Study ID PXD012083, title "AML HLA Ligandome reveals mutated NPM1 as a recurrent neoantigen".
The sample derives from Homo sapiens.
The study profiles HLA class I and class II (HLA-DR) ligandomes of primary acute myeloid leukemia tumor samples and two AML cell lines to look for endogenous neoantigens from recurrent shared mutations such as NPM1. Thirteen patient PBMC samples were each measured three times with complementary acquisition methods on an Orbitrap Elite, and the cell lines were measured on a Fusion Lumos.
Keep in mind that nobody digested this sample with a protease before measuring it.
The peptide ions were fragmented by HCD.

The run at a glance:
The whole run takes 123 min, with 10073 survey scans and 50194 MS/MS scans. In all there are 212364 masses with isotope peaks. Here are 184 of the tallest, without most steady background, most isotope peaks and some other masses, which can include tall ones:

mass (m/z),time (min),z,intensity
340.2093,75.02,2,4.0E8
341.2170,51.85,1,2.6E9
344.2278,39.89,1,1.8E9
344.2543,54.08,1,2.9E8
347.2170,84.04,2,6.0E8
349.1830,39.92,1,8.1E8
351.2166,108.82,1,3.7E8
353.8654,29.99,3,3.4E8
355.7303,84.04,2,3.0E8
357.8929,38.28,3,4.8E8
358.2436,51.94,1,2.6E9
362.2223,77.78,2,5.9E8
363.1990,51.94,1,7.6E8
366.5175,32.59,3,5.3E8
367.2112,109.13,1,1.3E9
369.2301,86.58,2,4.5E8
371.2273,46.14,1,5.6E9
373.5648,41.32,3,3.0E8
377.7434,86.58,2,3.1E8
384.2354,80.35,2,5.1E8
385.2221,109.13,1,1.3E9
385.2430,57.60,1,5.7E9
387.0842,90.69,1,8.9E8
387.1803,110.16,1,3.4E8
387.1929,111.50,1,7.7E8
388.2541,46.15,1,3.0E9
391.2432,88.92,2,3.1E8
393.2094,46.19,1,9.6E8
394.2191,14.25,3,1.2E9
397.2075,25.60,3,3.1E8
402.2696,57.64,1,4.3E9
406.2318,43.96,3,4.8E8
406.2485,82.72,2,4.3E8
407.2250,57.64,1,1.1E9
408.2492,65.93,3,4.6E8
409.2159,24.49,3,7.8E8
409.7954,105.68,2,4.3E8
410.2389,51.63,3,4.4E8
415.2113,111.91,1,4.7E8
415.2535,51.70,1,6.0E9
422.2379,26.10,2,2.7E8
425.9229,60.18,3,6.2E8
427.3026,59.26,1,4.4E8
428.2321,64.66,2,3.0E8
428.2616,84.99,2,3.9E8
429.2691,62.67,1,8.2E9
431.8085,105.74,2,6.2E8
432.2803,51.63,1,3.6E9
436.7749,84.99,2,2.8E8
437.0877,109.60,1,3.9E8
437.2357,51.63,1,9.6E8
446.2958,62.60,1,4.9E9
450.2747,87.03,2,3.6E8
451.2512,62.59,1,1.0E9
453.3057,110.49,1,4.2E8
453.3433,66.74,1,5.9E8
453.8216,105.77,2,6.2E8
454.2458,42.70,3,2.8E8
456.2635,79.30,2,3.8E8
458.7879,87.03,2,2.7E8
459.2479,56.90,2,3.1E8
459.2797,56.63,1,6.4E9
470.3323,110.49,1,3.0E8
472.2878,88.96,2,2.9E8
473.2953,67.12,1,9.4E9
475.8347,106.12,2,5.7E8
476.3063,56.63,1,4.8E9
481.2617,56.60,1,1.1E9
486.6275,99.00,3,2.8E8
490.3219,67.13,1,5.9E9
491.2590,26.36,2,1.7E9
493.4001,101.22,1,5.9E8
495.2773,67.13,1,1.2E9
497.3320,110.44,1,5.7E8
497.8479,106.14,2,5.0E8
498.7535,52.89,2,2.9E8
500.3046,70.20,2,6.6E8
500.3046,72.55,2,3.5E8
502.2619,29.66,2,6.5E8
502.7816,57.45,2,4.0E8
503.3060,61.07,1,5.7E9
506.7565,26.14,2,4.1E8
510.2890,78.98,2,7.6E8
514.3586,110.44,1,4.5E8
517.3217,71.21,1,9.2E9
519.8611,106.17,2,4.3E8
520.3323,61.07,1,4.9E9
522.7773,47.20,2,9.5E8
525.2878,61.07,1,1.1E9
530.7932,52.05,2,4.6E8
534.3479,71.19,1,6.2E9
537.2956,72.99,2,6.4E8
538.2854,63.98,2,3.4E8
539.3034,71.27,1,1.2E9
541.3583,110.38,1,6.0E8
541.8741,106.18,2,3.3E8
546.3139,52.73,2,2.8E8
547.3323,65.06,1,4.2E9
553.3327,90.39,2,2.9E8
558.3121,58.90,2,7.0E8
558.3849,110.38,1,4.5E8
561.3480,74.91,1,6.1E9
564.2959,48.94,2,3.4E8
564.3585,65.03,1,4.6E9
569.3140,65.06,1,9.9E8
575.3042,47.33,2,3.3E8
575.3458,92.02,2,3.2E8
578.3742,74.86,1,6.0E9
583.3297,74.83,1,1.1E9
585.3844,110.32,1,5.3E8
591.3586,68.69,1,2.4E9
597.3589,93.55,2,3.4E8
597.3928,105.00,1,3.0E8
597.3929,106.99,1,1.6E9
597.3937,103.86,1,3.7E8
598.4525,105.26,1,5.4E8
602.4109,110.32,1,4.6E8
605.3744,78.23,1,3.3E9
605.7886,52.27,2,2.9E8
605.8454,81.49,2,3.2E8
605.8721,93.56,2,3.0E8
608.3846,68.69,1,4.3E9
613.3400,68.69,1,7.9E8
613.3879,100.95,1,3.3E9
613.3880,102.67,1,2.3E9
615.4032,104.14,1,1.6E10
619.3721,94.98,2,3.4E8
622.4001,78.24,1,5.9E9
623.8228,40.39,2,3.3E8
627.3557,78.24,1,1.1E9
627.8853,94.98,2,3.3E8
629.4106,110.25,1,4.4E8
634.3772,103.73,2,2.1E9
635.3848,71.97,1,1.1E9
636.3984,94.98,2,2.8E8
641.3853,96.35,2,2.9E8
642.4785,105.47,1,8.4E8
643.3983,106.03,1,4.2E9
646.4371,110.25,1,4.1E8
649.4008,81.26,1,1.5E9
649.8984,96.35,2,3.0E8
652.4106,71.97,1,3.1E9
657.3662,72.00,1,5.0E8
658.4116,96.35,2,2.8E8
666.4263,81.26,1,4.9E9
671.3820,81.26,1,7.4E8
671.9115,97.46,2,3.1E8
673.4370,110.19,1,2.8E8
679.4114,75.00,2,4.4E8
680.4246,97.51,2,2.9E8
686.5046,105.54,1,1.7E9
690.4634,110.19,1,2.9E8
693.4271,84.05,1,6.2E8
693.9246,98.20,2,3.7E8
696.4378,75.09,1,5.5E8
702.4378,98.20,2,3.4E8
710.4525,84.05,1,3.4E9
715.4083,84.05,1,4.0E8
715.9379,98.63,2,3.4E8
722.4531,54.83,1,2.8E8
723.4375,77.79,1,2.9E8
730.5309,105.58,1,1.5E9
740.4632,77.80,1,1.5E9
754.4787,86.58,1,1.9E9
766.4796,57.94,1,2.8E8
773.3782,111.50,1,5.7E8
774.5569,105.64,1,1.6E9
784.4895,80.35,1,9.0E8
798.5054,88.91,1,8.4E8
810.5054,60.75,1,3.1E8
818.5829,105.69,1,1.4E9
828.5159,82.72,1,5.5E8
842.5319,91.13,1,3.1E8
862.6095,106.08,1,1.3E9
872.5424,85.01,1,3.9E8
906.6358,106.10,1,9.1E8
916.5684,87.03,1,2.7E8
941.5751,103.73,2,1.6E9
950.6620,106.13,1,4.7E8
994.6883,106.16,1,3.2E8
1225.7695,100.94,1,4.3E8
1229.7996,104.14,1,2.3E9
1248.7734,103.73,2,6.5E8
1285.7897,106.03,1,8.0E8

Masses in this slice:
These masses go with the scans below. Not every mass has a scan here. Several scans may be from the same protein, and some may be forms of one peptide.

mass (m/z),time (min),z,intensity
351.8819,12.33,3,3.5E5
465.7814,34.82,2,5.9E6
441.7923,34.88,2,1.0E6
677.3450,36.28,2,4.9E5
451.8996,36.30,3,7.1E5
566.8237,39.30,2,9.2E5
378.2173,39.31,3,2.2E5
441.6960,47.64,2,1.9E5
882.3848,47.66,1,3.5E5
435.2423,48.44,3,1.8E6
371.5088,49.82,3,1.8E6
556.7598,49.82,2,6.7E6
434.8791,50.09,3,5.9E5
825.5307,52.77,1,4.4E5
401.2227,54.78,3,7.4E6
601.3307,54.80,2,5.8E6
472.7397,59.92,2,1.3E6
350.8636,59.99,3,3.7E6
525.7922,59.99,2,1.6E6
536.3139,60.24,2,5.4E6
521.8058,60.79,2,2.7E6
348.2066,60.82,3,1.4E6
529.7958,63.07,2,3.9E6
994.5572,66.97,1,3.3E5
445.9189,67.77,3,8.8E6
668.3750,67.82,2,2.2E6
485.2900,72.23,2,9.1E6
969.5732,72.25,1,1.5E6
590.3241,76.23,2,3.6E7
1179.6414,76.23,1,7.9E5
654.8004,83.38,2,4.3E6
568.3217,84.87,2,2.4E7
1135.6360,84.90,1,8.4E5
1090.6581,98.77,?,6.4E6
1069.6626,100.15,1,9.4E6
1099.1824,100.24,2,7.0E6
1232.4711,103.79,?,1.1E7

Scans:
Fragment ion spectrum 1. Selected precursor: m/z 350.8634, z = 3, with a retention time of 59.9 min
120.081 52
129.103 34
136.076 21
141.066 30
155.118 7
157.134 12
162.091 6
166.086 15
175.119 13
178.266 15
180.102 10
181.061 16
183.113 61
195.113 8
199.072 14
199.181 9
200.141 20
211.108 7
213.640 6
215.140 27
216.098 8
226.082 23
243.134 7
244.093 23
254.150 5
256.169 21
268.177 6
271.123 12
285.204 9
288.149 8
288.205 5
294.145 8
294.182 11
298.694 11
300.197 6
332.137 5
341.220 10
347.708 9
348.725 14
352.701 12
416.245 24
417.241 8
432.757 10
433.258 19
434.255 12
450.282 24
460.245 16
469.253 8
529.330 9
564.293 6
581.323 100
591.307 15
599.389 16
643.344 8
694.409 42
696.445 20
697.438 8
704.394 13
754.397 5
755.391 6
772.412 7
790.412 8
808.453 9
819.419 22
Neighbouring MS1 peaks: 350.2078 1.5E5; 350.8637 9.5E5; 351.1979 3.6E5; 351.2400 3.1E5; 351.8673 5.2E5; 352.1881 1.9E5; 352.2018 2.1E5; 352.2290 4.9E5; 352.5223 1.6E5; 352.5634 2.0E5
Peptide: LENIMRKF
Estimated confidence: 0.99
Source protein: E3 ubiquitin-protein ligase RNF138 (RNF138, Q8WVD3)
Fragment matches: {"y1": 166.086, "y2": 294.182, "y3": 450.282, "y4": 581.323, "y5": 694.409, "y5^2": 347.708, "y6": 808.453, "y7^2": 469.253, "b2": 243.134, "y3-NH3": 433.258, "y4-NH3": 564.293, "y7-H2O^2": 460.245, "a2": 215.140, "int MRK": 416.245, "int IMRK": 529.330, "Imm-F": 120.081}

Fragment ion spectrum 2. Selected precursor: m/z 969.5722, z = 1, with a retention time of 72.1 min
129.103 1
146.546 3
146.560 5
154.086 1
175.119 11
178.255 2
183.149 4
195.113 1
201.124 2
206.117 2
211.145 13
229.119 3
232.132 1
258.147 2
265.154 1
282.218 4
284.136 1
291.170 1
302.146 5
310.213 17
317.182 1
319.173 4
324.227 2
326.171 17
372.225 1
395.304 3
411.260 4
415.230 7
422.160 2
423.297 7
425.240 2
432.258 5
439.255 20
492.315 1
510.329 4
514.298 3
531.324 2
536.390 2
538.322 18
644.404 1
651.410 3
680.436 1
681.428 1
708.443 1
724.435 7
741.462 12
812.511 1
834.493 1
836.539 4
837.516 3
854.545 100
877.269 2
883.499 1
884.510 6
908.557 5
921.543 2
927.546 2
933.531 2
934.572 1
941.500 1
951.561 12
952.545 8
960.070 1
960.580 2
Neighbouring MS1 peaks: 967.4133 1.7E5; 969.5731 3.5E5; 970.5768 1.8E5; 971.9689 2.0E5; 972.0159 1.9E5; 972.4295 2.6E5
Peptide: DLPLVIGSR
Estimated confidence: 0.99
Source protein: Thioredoxin-interacting protein (TXNIP, Q9H3M7)
Fragment matches: {"y1": 175.119, "y3": 319.173, "y4": 432.258, "y5": 531.324, "y6": 644.404, "y7": 741.462, "y8": 854.545, "b2": 229.119, "b3": 326.171, "b4": 439.255, "b5": 538.322, "b6": 651.410, "y4-NH3": 415.230, "y5-NH3": 514.298, "y7-NH3": 724.435, "y8-H2O": 836.539, "y8-NH3": 837.516, "a2": 201.124, "a4": 411.260, "a5": 510.329, "parent-H2O": 951.561, "parent-NH3": 952.545, "int LP-CO": 183.149, "int LP": 211.145, "int IGS": 258.147, "int PLV": 310.213, "int LPL": 324.227, "int LPLV": 423.297}

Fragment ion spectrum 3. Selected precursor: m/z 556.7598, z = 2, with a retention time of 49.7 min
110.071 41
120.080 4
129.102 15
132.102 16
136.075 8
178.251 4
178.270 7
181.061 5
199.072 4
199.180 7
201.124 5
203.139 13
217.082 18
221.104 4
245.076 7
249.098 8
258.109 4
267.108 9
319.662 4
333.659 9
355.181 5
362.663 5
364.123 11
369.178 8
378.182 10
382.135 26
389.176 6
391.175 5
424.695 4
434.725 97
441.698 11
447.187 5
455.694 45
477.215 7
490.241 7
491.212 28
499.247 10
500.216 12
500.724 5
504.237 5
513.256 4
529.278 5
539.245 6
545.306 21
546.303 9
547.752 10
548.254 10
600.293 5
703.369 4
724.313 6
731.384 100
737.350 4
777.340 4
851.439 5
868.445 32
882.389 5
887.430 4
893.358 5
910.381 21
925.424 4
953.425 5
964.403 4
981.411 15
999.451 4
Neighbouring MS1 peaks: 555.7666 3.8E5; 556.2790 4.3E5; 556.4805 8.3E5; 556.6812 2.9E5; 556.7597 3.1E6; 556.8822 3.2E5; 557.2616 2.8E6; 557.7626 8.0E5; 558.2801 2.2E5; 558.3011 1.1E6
Peptide: DEHWRGEAL
Estimated confidence: 0.99
Source protein: Centriolin (CNTRL, Q7Z7A1)
Fragment matches: {"y1": 132.102, "y2": 203.139, "y5": 545.306, "y6": 731.384, "y7": 868.445, "y7^2": 434.725, "y8^2": 499.247, "b2": 245.076, "b3": 382.135, "b5": 724.313, "b5^2": 362.663, "b6^2": 391.175, "b7": 910.381, "b7^2": 455.694, "b8": 981.411, "b8^2": 491.212, "y8-H2O^2": 490.241, "b3-H2O": 364.123, "b7-NH3": 893.358, "a2": 217.082, "a7": 882.389, "a8": 953.425, "parent-H2O^2": 547.752, "int EH-H2O": 249.098, "int GEA": 258.109, "int EH": 267.108, "Imm-H": 110.071, "parent-H2O^2 isotope": 548.254}

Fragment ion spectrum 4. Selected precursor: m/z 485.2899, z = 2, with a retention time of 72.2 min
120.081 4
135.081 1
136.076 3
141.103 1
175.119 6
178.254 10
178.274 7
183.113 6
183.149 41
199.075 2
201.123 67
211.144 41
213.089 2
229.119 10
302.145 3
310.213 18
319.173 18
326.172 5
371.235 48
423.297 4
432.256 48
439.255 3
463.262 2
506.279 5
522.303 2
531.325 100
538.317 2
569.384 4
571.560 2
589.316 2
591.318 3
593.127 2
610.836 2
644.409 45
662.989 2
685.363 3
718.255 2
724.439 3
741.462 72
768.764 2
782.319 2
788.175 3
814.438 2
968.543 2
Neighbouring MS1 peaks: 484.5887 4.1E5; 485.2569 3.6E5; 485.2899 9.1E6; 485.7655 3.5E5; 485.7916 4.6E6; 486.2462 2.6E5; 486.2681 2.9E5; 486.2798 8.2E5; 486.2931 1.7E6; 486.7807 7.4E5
Same neutral mass as scan 2, at another charge and at about the same time. Recurring here: scan 2's b3, b4, y1, y3, y4, y5, y6 and y7.
Peptide: DLPLVIGSR
Estimated confidence: 0.99
Source protein: Thioredoxin-interacting protein (TXNIP, Q9H3M7)
Fragment matches: {"y1": 175.119, "y3": 319.173, "y4": 432.256, "y5": 531.325, "y6": 644.409, "y7": 741.462, "y7^2": 371.235, "b2": 229.119, "b3": 326.172, "b4": 439.255, "y3-NH3": 302.145, "y7-NH3": 724.439, "a2": 201.123, "int LP-CO": 183.149, "int LP": 211.144, "int PLV": 310.213, "int LPLV": 423.297}

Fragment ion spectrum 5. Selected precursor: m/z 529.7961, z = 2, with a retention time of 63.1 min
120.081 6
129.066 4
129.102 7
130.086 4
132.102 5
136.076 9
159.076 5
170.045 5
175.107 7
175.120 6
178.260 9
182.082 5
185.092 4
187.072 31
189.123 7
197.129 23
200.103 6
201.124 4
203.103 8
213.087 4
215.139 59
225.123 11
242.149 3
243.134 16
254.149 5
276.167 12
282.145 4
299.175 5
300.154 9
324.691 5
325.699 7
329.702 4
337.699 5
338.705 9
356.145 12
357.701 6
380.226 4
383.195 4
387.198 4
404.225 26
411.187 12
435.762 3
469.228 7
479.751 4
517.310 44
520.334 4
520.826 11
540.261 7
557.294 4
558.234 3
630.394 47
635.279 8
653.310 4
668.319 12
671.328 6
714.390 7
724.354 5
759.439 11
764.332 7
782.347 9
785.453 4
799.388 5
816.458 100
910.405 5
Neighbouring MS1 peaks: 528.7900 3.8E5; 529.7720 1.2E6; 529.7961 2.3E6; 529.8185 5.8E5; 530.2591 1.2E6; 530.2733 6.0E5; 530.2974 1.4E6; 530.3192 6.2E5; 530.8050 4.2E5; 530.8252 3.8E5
Peptide: EIGELLQTR
Estimated confidence: 0.99
Source protein: Adenylosuccinate synthetase isozyme 2 (ADSS2, P30520)
Fragment matches: {"y1": 175.120, "y2": 276.167, "y3": 404.225, "y4": 517.310, "y5": 630.394, "y6": 759.439, "y6^2": 380.226, "y7": 816.458, "b2": 243.134, "b3": 300.154, "y3-NH3": 387.198, "b2-H2O": 225.123, "b3-H2O": 282.145, "b4-H2O": 411.187, "a2": 215.139, "int GE-CO": 159.076, "int GE": 187.072, "int LQ": 242.149}

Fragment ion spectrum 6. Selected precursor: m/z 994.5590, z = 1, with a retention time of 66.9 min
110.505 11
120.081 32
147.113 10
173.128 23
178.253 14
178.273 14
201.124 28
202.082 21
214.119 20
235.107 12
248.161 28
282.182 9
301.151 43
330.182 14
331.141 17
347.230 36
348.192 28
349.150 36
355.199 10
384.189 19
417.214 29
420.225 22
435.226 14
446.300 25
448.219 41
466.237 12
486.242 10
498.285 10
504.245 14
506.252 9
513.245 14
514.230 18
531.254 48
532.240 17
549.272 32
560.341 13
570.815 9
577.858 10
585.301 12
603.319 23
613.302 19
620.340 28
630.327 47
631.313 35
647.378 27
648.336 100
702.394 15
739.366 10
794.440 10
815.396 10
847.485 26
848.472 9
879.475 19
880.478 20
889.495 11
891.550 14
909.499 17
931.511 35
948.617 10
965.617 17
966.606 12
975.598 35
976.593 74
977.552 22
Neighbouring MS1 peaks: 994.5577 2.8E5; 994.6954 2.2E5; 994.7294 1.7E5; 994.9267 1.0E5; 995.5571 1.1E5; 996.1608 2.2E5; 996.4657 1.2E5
Peptide: SLFSNVVTK
Estimated confidence: 0.99
Source protein: Bifunctional purine biosynthesis protein ATIC (ATIC, P31939)
Fragment matches: {"y1": 147.113, "y2": 248.161, "y3": 347.230, "y4": 446.300, "y5": 560.341, "y6": 647.378, "y7": 794.440, "b2": 201.124, "b3": 348.192, "b4": 435.226, "b5": 549.272, "b6": 648.336, "b4-H2O": 417.214, "b5-H2O": 531.254, "b5-NH3": 532.240, "b6-H2O": 630.327, "b6-NH3": 631.313, "a2": 173.128, "a6": 620.340, "int SN": 202.082, "int NV": 214.119, "int FS": 235.107, "int SNV": 301.151, "int FSN-H2O": 331.141, "int FSN": 349.150, "int FSNV": 448.219, "Imm-F": 120.081}

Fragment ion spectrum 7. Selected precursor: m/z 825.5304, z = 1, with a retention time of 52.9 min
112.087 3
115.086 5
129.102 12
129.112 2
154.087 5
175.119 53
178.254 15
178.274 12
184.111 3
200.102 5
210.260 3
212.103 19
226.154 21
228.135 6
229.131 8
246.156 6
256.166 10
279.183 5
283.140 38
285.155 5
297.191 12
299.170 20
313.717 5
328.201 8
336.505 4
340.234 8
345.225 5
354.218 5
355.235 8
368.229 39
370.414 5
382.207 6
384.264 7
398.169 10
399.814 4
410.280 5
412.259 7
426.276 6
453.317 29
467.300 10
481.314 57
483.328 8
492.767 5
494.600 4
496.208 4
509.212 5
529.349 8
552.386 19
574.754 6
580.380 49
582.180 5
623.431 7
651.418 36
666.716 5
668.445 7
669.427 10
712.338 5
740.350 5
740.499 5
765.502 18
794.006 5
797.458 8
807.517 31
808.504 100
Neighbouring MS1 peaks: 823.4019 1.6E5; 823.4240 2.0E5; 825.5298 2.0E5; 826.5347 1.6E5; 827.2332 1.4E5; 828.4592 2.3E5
Peptide: PKAAIVAR
Estimated confidence: 0.98
Source protein: Thioredoxin-interacting protein (TXNIP, Q9H3M7)
Fragment matches: {"y1": 175.119, "y2": 246.156, "y3": 345.225, "y5": 529.349, "b2": 226.154, "b3": 297.191, "b4": 368.229, "b5": 481.314, "b6": 580.380, "b7": 651.418, "a4": 340.234, "a5": 453.317, "a6": 552.386, "parent-H2O": 807.517, "parent-NH3": 808.504, "int AAI": 256.166, "int AAIV": 355.235, "Imm-R-NH3": 112.087, "Imm-R": 129.112}

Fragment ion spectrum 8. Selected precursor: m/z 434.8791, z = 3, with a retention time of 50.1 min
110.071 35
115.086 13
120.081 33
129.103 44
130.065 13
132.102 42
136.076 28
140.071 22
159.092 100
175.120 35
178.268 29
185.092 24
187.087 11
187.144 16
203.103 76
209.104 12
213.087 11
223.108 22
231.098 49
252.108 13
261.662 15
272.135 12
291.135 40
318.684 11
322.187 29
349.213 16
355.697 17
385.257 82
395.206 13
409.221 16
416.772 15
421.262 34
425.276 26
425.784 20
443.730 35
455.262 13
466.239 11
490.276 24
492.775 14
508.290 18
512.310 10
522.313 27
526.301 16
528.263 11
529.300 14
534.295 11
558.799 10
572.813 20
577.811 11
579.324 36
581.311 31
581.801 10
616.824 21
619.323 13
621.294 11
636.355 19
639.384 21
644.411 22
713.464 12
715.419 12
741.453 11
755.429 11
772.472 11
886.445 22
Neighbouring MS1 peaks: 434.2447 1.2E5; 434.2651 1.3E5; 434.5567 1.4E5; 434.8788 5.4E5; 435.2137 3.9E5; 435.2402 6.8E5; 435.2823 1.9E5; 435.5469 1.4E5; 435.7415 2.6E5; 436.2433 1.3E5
Peptide: ETWSYNHPIR
Estimated confidence: 0.99
Source protein: NAD kinase (NADK, O95544)
Fragment matches: {"y1": 175.120, "y3": 385.257, "y4": 522.313, "y4^2": 261.662, "y5": 636.355, "y5^2": 318.684, "y7": 886.445, "y7^2": 443.730, "b2": 231.098, "y8-NH3^2": 528.263, "b2-H2O": 213.087, "a2": 203.103, "Imm-H": 110.071, "Imm-Y": 136.076, "Imm-W": 159.092}

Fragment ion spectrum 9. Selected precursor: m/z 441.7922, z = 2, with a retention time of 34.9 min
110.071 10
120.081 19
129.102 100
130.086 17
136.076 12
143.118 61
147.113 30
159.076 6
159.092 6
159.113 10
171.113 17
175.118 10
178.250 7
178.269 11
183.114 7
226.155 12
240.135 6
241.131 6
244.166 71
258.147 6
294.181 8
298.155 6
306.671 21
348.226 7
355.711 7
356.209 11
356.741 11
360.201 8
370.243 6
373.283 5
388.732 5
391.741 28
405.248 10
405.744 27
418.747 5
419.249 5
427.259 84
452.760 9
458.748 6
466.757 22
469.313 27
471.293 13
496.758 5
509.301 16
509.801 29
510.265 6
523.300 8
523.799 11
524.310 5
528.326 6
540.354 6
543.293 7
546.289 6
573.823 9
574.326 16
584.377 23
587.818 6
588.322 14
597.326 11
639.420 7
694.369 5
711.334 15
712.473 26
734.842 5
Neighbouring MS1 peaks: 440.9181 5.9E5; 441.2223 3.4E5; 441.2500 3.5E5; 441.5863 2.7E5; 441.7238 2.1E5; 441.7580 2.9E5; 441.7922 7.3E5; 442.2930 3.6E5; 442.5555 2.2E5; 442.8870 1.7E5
Peptide: AVKLGAVPK
Estimated confidence: 0.99
Source protein: Sacsin (SACS, Q9NZJ4)
Fragment matches: {"y1": 147.113, "y2": 244.166, "y5": 471.293, "y6": 584.377, "y7": 712.473, "y7^2": 356.741, "b2": 171.113, "b5": 469.313, "b6": 540.354, "b7": 639.420, "y1-H2O": 129.102, "y1-NH3": 130.086, "y7-NH3^2": 348.226, "b5-H2O^2": 226.155, "a2": 143.118, "int KLGA": 370.243}

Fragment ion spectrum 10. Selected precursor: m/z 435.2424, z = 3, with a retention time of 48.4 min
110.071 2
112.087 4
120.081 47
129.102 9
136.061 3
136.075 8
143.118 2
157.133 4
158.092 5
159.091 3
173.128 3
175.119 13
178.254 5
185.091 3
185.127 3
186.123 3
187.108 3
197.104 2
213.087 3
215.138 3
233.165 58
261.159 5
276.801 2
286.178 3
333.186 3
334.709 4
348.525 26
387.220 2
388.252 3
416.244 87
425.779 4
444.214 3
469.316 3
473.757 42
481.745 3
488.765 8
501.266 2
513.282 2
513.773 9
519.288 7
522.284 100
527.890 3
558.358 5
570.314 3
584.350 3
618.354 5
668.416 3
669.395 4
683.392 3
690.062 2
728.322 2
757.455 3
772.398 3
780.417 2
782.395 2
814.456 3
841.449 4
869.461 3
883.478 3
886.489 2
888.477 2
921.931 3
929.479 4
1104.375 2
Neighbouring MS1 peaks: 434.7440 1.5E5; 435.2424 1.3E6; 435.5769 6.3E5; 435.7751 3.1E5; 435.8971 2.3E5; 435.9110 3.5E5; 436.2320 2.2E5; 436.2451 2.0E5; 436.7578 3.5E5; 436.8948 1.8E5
Peptide: FIPDGRVSVSAR
Estimated confidence: 0.99
Source protein: Thioredoxin-interacting protein (TXNIP, Q9H3M7)
Fragment matches: {"y1": 175.119, "y3": 333.186, "y5": 519.288, "y6": 618.354, "y8^2": 416.244, "y9^2": 473.757, "y10^2": 522.284, "y10^3": 348.525, "b2": 261.159, "y1-NH3": 158.092, "y8-NH3": 814.456, "y9-NH3": 929.479, "y10-H2O^2": 513.282, "y10-NH3^2": 513.773, "y11-NH3^2": 570.314, "a2": 233.165, "int PD-CO": 185.091, "int VS": 187.108, "int PD": 213.087, "int VSV": 286.178, "Imm-R-NH3": 112.087, "Imm-F": 120.081}

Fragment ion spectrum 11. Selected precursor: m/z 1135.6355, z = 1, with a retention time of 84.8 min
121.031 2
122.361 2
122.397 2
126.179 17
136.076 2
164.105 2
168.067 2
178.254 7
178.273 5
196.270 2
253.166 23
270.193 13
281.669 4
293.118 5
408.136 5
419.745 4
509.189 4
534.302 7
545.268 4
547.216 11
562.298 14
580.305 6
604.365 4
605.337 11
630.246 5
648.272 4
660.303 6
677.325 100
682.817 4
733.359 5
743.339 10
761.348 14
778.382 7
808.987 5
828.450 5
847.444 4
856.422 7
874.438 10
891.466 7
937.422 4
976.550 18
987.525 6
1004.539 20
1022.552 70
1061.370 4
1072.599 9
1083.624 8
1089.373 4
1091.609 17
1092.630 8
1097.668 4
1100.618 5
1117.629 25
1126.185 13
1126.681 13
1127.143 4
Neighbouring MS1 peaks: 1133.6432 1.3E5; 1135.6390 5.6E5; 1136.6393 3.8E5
Peptide: LRYEDTLLL
Estimated confidence: 0.99
Source protein: Thioredoxin-interacting protein (TXNIP, Q9H3M7)
Fragment matches: {"y8": 1022.552, "b2": 270.193, "b4": 562.298, "b5": 677.325, "b8": 1004.539, "b4-NH3": 545.268, "b5-NH3": 660.303, "b6-NH3": 761.348, "b7-NH3": 874.438, "a4": 534.302, "a8": 976.550, "parent-H2O": 1117.629, "int YEDT": 509.189, "Imm-Y": 136.076}

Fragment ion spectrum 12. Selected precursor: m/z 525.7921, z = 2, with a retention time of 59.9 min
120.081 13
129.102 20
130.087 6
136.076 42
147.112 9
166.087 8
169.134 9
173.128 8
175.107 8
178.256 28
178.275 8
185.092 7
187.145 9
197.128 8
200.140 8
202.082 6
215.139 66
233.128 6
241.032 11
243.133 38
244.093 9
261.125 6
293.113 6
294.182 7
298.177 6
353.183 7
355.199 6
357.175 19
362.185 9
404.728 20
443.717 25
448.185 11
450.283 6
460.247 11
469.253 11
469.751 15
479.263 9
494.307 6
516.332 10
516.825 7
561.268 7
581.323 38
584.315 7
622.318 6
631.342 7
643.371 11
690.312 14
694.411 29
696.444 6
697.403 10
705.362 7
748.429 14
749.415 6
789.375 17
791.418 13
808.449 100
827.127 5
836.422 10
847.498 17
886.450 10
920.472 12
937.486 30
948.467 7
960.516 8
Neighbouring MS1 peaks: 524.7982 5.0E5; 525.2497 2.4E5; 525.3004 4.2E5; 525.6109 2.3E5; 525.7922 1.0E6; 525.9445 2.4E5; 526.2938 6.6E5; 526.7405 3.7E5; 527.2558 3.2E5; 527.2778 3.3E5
The same neutral mass as scan 1, in a different charge state and at about the same time. Recurring here: scan 1's b2, y1, y2, y3, y4, y5, y6 and y7^2.
Peptide: LENIMRKF
Estimated confidence: 0.99
Source protein: E3 ubiquitin-protein ligase RNF138 (RNF138, Q8WVD3)
Fragment matches: {"y1": 166.087, "y2": 294.182, "y3": 450.283, "y4": 581.323, "y5": 694.411, "y6": 808.449, "y6^2": 404.728, "y7": 937.486, "y7^2": 469.253, "b2": 243.133, "b3": 357.175, "y6-NH3": 791.418, "y7-NH3": 920.472, "y7-H2O^2": 460.247, "a2": 215.139, "int EN": 244.093, "Imm-F": 120.081}

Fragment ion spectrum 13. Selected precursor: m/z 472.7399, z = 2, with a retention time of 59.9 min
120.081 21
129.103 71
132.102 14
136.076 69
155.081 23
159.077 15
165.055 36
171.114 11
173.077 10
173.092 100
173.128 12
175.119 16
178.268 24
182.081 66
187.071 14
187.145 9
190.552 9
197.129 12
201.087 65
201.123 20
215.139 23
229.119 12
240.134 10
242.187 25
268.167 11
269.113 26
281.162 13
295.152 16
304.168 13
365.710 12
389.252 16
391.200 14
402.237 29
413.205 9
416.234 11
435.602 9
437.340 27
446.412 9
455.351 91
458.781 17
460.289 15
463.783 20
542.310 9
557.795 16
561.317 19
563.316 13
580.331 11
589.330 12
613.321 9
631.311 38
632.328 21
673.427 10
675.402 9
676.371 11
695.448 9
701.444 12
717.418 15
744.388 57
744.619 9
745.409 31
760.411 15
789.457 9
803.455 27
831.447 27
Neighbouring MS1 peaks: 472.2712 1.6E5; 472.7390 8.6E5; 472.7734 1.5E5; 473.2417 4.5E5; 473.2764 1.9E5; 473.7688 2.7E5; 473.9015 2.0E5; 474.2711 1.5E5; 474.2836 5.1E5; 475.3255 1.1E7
Peptide: AEIKFSSY
Estimated confidence: 0.98
Source protein: Prostaglandin E synthase 2 (PTGES2, Q9H7Z7)
Fragment matches: {"y1": 182.081, "y2": 269.113, "y5": 631.311, "y6": 744.388, "b2": 201.087, "b5": 589.330, "b6": 676.371, "a2": 173.092, "int IKF": 389.252, "Imm-F": 120.081, "Imm-Y": 136.076}

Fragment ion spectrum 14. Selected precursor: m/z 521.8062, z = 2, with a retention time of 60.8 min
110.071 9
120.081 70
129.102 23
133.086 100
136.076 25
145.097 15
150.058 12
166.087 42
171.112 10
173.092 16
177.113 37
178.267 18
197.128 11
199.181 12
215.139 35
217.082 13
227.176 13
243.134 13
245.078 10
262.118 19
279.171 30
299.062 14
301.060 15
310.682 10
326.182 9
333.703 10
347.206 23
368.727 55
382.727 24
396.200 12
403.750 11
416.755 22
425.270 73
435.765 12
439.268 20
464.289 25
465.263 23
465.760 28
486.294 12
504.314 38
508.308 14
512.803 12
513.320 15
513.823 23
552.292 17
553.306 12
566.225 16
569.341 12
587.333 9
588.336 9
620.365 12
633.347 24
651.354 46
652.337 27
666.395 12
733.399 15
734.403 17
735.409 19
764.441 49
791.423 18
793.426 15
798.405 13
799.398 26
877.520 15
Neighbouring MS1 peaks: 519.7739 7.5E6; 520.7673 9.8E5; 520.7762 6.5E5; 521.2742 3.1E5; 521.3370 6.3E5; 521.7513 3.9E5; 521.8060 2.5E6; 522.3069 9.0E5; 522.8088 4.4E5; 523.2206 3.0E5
Peptide: ATNHKVLLF
Estimated confidence: 0.99
Source protein: SWI/SNF-related matrix-associated actin-dependent regulator of chromatin subfamily A member 4 (SMARCA4, P51532)
Fragment matches: {"y1": 166.087, "y2": 279.171, "y7^2": 435.765, "y8^2": 486.294, "b2": 173.092, "b5": 552.292, "b6": 651.354, "b6^2": 326.182, "b7": 764.441, "b7^2": 382.727, "b8": 877.520, "b8^2": 439.268, "b6-H2O": 633.347, "a2": 145.097, "parent-H2O^2": 512.803, "Imm-H": 110.071, "Imm-F": 120.081}

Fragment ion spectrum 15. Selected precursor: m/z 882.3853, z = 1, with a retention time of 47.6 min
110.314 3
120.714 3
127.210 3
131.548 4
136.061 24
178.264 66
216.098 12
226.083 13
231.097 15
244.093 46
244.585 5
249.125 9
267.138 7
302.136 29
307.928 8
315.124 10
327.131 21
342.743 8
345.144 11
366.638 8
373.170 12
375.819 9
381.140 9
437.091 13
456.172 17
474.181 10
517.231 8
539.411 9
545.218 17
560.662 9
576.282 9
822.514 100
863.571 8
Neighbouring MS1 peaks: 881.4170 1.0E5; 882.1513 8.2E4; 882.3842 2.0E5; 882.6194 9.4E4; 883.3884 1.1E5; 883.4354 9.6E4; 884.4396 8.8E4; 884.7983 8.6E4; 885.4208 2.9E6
Peptide: NETEAATF
Estimated confidence: 0.95
Source protein: Adenosine kinase (ADK, P55263)
Fragment matches: {"y2": 267.138, "b2": 244.093, "b3": 345.144, "b4": 474.181, "b5": 545.218, "y2-H2O": 249.125, "b4-H2O": 456.172, "a2": 216.098, "int TEA": 302.136, "int TEAA": 373.170}

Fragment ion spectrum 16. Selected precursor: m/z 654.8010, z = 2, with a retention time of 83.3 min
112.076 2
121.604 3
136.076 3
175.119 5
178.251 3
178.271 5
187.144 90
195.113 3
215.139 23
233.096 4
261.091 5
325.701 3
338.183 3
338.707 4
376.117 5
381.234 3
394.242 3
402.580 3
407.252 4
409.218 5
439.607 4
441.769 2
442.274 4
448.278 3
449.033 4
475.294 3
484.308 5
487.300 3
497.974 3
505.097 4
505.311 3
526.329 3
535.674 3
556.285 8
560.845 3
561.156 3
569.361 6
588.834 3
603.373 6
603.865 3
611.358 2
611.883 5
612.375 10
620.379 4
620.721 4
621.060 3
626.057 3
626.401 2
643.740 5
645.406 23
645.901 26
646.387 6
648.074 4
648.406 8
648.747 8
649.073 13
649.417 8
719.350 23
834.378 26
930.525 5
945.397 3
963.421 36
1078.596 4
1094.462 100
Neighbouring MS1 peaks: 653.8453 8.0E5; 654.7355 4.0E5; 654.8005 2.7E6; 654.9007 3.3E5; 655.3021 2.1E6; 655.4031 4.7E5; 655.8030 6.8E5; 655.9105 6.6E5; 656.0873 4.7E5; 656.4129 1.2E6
Peptide: TIMEDYFAYR
Estimated confidence: 0.99
Source protein: SWI/SNF-related matrix-associated actin-dependent regulator of chromatin subfamily A member 4 (SMARCA4, P51532)
Fragment matches: {"y1": 175.119, "y2": 338.183, "y3": 409.218, "y4": 556.285, "y5": 719.350, "y6": 834.378, "y7": 963.421, "y8": 1094.462, "b2": 215.139, "a2": 187.144, "int ME-CO": 233.096, "int ME": 261.091, "int MED": 376.117, "Imm-Y": 136.076}

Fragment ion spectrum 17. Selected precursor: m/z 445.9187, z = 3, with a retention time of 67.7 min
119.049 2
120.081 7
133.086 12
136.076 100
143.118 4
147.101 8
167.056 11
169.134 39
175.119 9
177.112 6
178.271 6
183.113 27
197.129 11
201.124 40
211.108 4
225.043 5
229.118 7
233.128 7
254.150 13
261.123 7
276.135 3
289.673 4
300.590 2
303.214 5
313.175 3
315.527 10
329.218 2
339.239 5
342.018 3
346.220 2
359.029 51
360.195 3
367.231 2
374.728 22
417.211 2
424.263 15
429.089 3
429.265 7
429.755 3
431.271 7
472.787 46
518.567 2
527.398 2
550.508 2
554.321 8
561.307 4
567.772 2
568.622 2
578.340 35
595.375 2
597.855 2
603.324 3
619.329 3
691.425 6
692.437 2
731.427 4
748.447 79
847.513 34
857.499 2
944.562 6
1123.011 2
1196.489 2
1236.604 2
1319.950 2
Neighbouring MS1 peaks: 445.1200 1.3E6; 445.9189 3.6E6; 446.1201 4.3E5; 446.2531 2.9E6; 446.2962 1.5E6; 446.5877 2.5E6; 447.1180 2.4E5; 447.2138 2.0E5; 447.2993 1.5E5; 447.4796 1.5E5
Peptide: EVYPVGIFQKR
Estimated confidence: 0.99
Source protein: Mitotic spindle assembly checkpoint protein MAD2B (MAD2L2, Q9UI95)
Fragment matches: {"y1": 175.119, "y2": 303.214, "y3": 431.271, "y4": 578.340, "y4^2": 289.673, "y5": 691.425, "y5^2": 346.220, "y6": 748.447, "y6^2": 374.728, "y7": 847.513, "y7^2": 424.263, "y8": 944.562, "y8^2": 472.787, "y8^3": 315.527, "y9^2": 554.321, "b2": 229.118, "y4-NH3": 561.307, "y6-NH3": 731.427, "b2-H2O": 211.108, "a2": 201.124, "int PV-CO": 169.134, "int PV": 197.129, "int YP-CO": 233.128, "int PVG": 254.150, "int YP": 261.123, "int FQ": 276.135, "int PVGI": 367.231, "int YPVG": 417.211, "Imm-F": 120.081, "Imm-Y": 136.076}

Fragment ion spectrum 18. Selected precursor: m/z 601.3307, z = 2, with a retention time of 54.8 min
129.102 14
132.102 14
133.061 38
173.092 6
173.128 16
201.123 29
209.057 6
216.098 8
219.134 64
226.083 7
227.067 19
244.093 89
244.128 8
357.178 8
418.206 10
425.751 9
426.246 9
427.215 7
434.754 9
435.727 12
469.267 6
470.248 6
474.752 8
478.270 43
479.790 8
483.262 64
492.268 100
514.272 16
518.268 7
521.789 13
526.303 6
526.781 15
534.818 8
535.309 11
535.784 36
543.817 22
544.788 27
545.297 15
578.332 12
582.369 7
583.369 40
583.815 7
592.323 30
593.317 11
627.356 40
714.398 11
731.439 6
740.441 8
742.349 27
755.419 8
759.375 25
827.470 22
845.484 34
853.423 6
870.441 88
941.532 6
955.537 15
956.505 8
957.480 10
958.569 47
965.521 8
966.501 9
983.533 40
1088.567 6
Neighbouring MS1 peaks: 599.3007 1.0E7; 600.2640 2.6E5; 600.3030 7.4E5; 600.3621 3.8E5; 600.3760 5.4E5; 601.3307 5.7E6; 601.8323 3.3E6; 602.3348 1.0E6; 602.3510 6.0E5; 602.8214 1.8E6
Peptide: DQLNRDKLSL
Estimated confidence: 0.99
Source protein: Centriolin (CNTRL, Q7Z7A1)
Fragment matches: {"y1": 132.102, "y2": 219.134, "y6": 731.439, "y7": 845.484, "y8": 958.569, "y8^2": 479.790, "y9^2": 543.817, "b2": 244.093, "b3": 357.178, "b6": 742.349, "b7": 870.441, "b7^2": 435.727, "b8": 983.533, "b8^2": 492.268, "b9^2": 535.784, "y2-H2O": 201.123, "y7-H2O": 827.470, "y9-H2O^2": 534.818, "y9-NH3^2": 535.309, "b2-H2O": 226.083, "b2-NH3": 227.067, "b7-NH3": 853.423, "b7-NH3^2": 427.215, "b8-H2O": 965.521, "b8-NH3": 966.501, "b8-H2O^2": 483.262, "b9-H2O^2": 526.781, "a2": 216.098, "a8": 955.537, "parent-H2O^2": 592.323, "int DK": 244.128, "int NRDK": 514.272}

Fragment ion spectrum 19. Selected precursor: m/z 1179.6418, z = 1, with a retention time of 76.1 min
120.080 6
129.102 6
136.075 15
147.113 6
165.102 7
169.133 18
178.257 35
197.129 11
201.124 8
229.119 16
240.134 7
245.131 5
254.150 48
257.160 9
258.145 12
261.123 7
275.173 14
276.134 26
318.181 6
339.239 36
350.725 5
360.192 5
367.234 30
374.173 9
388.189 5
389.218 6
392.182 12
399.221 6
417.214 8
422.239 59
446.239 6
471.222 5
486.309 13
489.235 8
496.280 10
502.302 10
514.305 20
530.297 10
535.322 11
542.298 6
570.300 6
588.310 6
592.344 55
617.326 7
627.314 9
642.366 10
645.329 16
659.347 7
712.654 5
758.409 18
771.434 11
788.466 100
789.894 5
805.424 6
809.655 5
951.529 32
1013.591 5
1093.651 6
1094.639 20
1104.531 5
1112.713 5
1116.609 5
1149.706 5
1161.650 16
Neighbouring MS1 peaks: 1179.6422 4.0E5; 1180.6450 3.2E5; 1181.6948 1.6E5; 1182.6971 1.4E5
Relative to scan 17, this peptide measures about 156.10 Da lighter. The peaks in common include scan 17's b2. Moved by the same mass: that scan's y2 to 147.113 (y1 here), y3 to 275.173 (y2 here), y4 to 422.239 (y3 here), y5 to 535.322 (y4 here), y6 to 592.344 (y5 here).
Peptide: EVYPVGIFQK
Estimated confidence: 0.99
Source protein: Mitotic spindle assembly checkpoint protein MAD2B (MAD2L2, Q9UI95)
Fragment matches: {"y1": 147.113, "y2": 275.173, "y3": 422.239, "y4": 535.322, "y5": 592.344, "y7": 788.466, "y8": 951.529, "b2": 229.119, "b3": 392.182, "b4": 489.235, "b6": 645.329, "b7": 758.409, "y1-H2O": 129.102, "y2-H2O": 257.160, "y7-NH3": 771.434, "b6-H2O": 627.314, "a2": 201.124, "a6": 617.326, "int PV-CO": 169.133, "int PV": 197.129, "int PVG": 254.150, "int YP": 261.123, "int FQ": 276.134, "int GIF": 318.181, "int VYP": 360.192, "int PVGI": 367.234, "int IFQ": 389.218, "int YPVG": 417.214, "int GIFQ": 446.239, "int PVGIF": 514.305, "Imm-F": 120.080, "Imm-Y": 136.075}

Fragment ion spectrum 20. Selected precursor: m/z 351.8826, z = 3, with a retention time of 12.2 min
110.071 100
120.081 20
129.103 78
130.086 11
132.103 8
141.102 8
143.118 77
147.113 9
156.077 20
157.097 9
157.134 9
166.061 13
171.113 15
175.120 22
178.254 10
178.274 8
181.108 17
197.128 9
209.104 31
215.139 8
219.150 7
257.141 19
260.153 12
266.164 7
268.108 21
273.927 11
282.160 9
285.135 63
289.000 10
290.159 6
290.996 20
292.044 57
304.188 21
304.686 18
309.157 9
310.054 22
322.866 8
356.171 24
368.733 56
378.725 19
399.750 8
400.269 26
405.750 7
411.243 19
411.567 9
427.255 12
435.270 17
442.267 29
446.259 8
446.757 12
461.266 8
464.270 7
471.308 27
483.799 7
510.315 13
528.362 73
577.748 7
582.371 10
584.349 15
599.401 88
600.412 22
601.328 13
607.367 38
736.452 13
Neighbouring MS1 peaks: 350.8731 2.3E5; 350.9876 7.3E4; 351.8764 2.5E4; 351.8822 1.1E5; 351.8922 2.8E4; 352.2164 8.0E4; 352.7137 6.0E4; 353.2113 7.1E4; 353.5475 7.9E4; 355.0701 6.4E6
Peptide: AVFHAPKRK
Estimated confidence: 0.99
Source protein: tRNA-splicing endonuclease subunit Sen2 (TSEN2, Q8NCE0)
Fragment matches: {"y1": 147.113, "y4": 528.362, "y5": 599.401, "y6": 736.452, "y6^2": 368.733, "y7^2": 442.267, "b2": 171.113, "y1-H2O": 129.103, "y1-NH3": 130.086, "y5-NH3": 582.371, "a2": 143.118, "int FHA": 356.171, "Imm-H": 110.071, "Imm-F": 120.081}

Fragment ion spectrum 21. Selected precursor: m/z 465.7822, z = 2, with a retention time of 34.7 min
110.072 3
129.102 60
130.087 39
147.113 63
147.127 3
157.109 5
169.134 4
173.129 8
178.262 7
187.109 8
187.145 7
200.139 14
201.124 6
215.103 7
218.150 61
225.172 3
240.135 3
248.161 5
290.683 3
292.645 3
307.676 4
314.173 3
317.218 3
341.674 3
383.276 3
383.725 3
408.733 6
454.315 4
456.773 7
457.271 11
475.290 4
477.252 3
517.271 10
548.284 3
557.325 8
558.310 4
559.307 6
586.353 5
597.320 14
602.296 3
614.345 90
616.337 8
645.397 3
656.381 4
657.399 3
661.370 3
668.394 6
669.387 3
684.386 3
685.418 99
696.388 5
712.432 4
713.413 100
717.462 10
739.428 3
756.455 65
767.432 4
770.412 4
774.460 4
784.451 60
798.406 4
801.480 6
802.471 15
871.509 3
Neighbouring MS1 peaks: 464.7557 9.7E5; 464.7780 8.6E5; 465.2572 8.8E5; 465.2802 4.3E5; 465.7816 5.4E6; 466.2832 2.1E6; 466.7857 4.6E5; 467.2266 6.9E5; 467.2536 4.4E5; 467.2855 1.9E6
Peptide: RILACGVAK
Estimated confidence: 0.99
Source protein: Thioredoxin-interacting protein (TXNIP, Q9H3M7)
Fragment matches: {"y1": 147.113, "y2": 218.150, "y3": 317.218, "y5": 477.252, "y6": 548.284, "y7": 661.370, "y8": 774.460, "b3": 383.276, "b4": 454.315, "b5": 557.325, "b6": 614.345, "b6^2": 307.676, "b7": 713.413, "b8": 784.451, "y1-H2O": 129.102, "y1-NH3": 130.087, "y2-H2O": 200.139, "y2-NH3": 201.124, "b6-NH3": 597.320, "b7-NH3": 696.388, "b8-NH3": 767.432, "b8-H2O^2": 383.725, "a6": 586.353, "a7": 685.418, "a8": 756.455, "parent-H2O^2": 456.773, "parent-NH3^2": 457.271}

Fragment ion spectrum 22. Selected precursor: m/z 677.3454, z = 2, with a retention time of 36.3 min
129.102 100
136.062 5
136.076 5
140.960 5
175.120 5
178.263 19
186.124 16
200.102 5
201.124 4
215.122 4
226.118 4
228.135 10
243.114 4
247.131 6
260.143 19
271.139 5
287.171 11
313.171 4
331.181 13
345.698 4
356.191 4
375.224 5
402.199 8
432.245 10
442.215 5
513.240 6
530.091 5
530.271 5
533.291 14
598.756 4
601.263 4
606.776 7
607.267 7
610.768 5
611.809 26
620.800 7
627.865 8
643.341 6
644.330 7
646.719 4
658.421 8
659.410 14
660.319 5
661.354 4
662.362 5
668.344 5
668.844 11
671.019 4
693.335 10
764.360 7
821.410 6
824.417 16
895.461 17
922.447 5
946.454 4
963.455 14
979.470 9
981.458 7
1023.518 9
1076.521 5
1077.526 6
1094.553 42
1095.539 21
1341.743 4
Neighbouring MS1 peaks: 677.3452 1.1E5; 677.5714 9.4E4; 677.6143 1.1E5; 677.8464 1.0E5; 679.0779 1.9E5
Peptide: MKAQAYQTGKDI
Estimated confidence: 0.99
Source protein: Endoplasmin (HSP90B1, P14625)
Fragment matches: {"y2": 247.131, "y3": 375.224, "y4": 432.245, "y5": 533.291, "y6": 661.354, "y7": 824.417, "y8": 895.461, "y9": 1023.518, "y10": 1094.553, "b2": 260.143, "b3": 331.181, "b5": 530.271, "b6": 693.335, "b7": 821.410, "b8": 922.447, "b9": 979.470, "b11^2": 611.809, "y6-H2O": 643.341, "y6-NH3": 644.330, "y10-H2O": 1076.521, "y10-NH3": 1077.526, "b2-NH3": 243.114, "b3-H2O": 313.171, "b4-NH3": 442.215, "b5-NH3": 513.240, "b7-H2O^2": 402.199, "parent-H2O^2": 668.344, "parent-NH3^2": 668.844, "int GK": 186.124, "int AQ": 200.102, "int AQA": 271.139, "int TGK": 287.171, "Imm-Y": 136.076}

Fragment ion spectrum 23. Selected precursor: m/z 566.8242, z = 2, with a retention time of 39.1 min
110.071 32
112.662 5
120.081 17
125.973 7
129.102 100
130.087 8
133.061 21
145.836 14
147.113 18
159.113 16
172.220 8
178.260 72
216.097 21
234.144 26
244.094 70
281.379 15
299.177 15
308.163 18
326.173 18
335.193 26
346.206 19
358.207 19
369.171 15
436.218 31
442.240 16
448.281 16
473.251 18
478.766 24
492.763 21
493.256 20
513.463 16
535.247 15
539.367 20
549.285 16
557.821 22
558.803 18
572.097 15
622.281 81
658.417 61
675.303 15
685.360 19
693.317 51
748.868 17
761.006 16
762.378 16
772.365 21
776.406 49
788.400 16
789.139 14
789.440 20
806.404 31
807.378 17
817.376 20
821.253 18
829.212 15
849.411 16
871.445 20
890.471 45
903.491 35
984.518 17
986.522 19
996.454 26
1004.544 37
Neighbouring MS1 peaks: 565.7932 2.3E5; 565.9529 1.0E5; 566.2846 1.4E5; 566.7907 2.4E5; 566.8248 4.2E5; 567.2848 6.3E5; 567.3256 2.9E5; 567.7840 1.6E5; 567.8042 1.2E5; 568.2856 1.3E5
Peptide: KTNMPIITSK
Estimated confidence: 0.99
Source protein: tRNA-splicing endonuclease subunit Sen2 (TSEN2, Q8NCE0)
Fragment matches: {"y1": 147.113, "y2": 234.144, "y3": 335.193, "y4": 448.281, "y6": 658.417, "y7": 789.440, "y8": 903.491, "y9": 1004.544, "b6": 685.360, "b9": 986.522, "y1-H2O": 129.102, "y1-NH3": 130.087, "parent-H2O^2": 557.821}

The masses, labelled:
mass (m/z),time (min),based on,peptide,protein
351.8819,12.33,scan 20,AVFHAPKRK,TSEN2
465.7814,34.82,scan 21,RILACGVAK,TXNIP
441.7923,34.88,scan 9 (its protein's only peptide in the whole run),AVKLGAVPK,SACS (rests on one peptide)
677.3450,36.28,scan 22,MKAQAYQTGKDI,HSP90B1
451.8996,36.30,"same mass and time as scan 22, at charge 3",MKAQAYQTGKDI,HSP90B1
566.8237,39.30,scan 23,KTNMPIITSK,TSEN2
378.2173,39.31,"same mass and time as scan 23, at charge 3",KTNMPIITSK,TSEN2
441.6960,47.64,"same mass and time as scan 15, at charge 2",NETEAATF,ADK
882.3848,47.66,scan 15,NETEAATF,ADK
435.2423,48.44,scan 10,FIPDGRVSVSAR,TXNIP
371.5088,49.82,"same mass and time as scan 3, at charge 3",DEHWRGEAL,CNTRL
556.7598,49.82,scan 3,DEHWRGEAL,CNTRL
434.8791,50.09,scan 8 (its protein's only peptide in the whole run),ETWSYNHPIR,NADK (rests on one peptide)
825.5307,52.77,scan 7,PKAAIVAR,TXNIP
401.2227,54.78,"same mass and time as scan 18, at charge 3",DQLNRDKLSL,CNTRL
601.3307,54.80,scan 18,DQLNRDKLSL,CNTRL
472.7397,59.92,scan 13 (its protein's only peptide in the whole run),AEIKFSSY,PTGES2 (rests on one peptide)
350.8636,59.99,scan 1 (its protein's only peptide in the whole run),LENIMRKF,RNF138 (rests on one peptide)
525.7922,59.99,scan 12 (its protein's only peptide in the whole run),LENIMRKF,RNF138 (rests on one peptide)
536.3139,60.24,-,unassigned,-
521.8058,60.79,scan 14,ATNHKVLLF,SMARCA4
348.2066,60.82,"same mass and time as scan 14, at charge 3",ATNHKVLLF,SMARCA4
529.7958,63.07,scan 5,EIGELLQTR,ADSS2
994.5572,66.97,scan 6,SLFSNVVTK,ATIC
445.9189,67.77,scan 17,EVYPVGIFQKR,MAD2L2
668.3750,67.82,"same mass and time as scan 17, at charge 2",EVYPVGIFQKR,MAD2L2
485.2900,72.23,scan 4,DLPLVIGSR,TXNIP
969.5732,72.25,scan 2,DLPLVIGSR,TXNIP
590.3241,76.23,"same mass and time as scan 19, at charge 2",EVYPVGIFQK,MAD2L2
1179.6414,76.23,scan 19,EVYPVGIFQK,MAD2L2
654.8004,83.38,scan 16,TIMEDYFAYR,SMARCA4
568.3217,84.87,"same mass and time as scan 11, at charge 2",LRYEDTLLL,TXNIP
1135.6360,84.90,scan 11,LRYEDTLLL,TXNIP
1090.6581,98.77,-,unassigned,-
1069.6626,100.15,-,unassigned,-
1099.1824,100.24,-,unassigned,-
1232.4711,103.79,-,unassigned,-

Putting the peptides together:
- Scans 2, 4, 7, 10, 11 and 21: 5 peptides of Thioredoxin-interacting protein (TXNIP, Q9H3M7). These scans cover residues 45-53, 70-78, 172-183, 211-218 and 291-299 of its 391 residues.
- Scans 3 and 18: 2 peptides of Centriolin (CNTRL, Q7Z7A1). These scans cover residues 1839-1848 and 2229-2237 of its 2325 residues.
- Scans 14 and 16: 2 peptides of SWI/SNF-related matrix-associated actin-dependent regulator of chromatin subfamily A member 4 (SMARCA4, P51532). These scans cover residues 1094-1102 and 1110-1119 of its 1647 residues.
- Scans 17 and 19: 2 peptides of Mitotic spindle assembly checkpoint protein MAD2B (MAD2L2, Q9UI95). These scans cover residues 35-45 of its 211 residues.
- Scans 20 and 23: 2 peptides of tRNA-splicing endonuclease subunit Sen2 (TSEN2, Q8NCE0). These scans cover residues 4-12 and 93-102 of its 465 residues.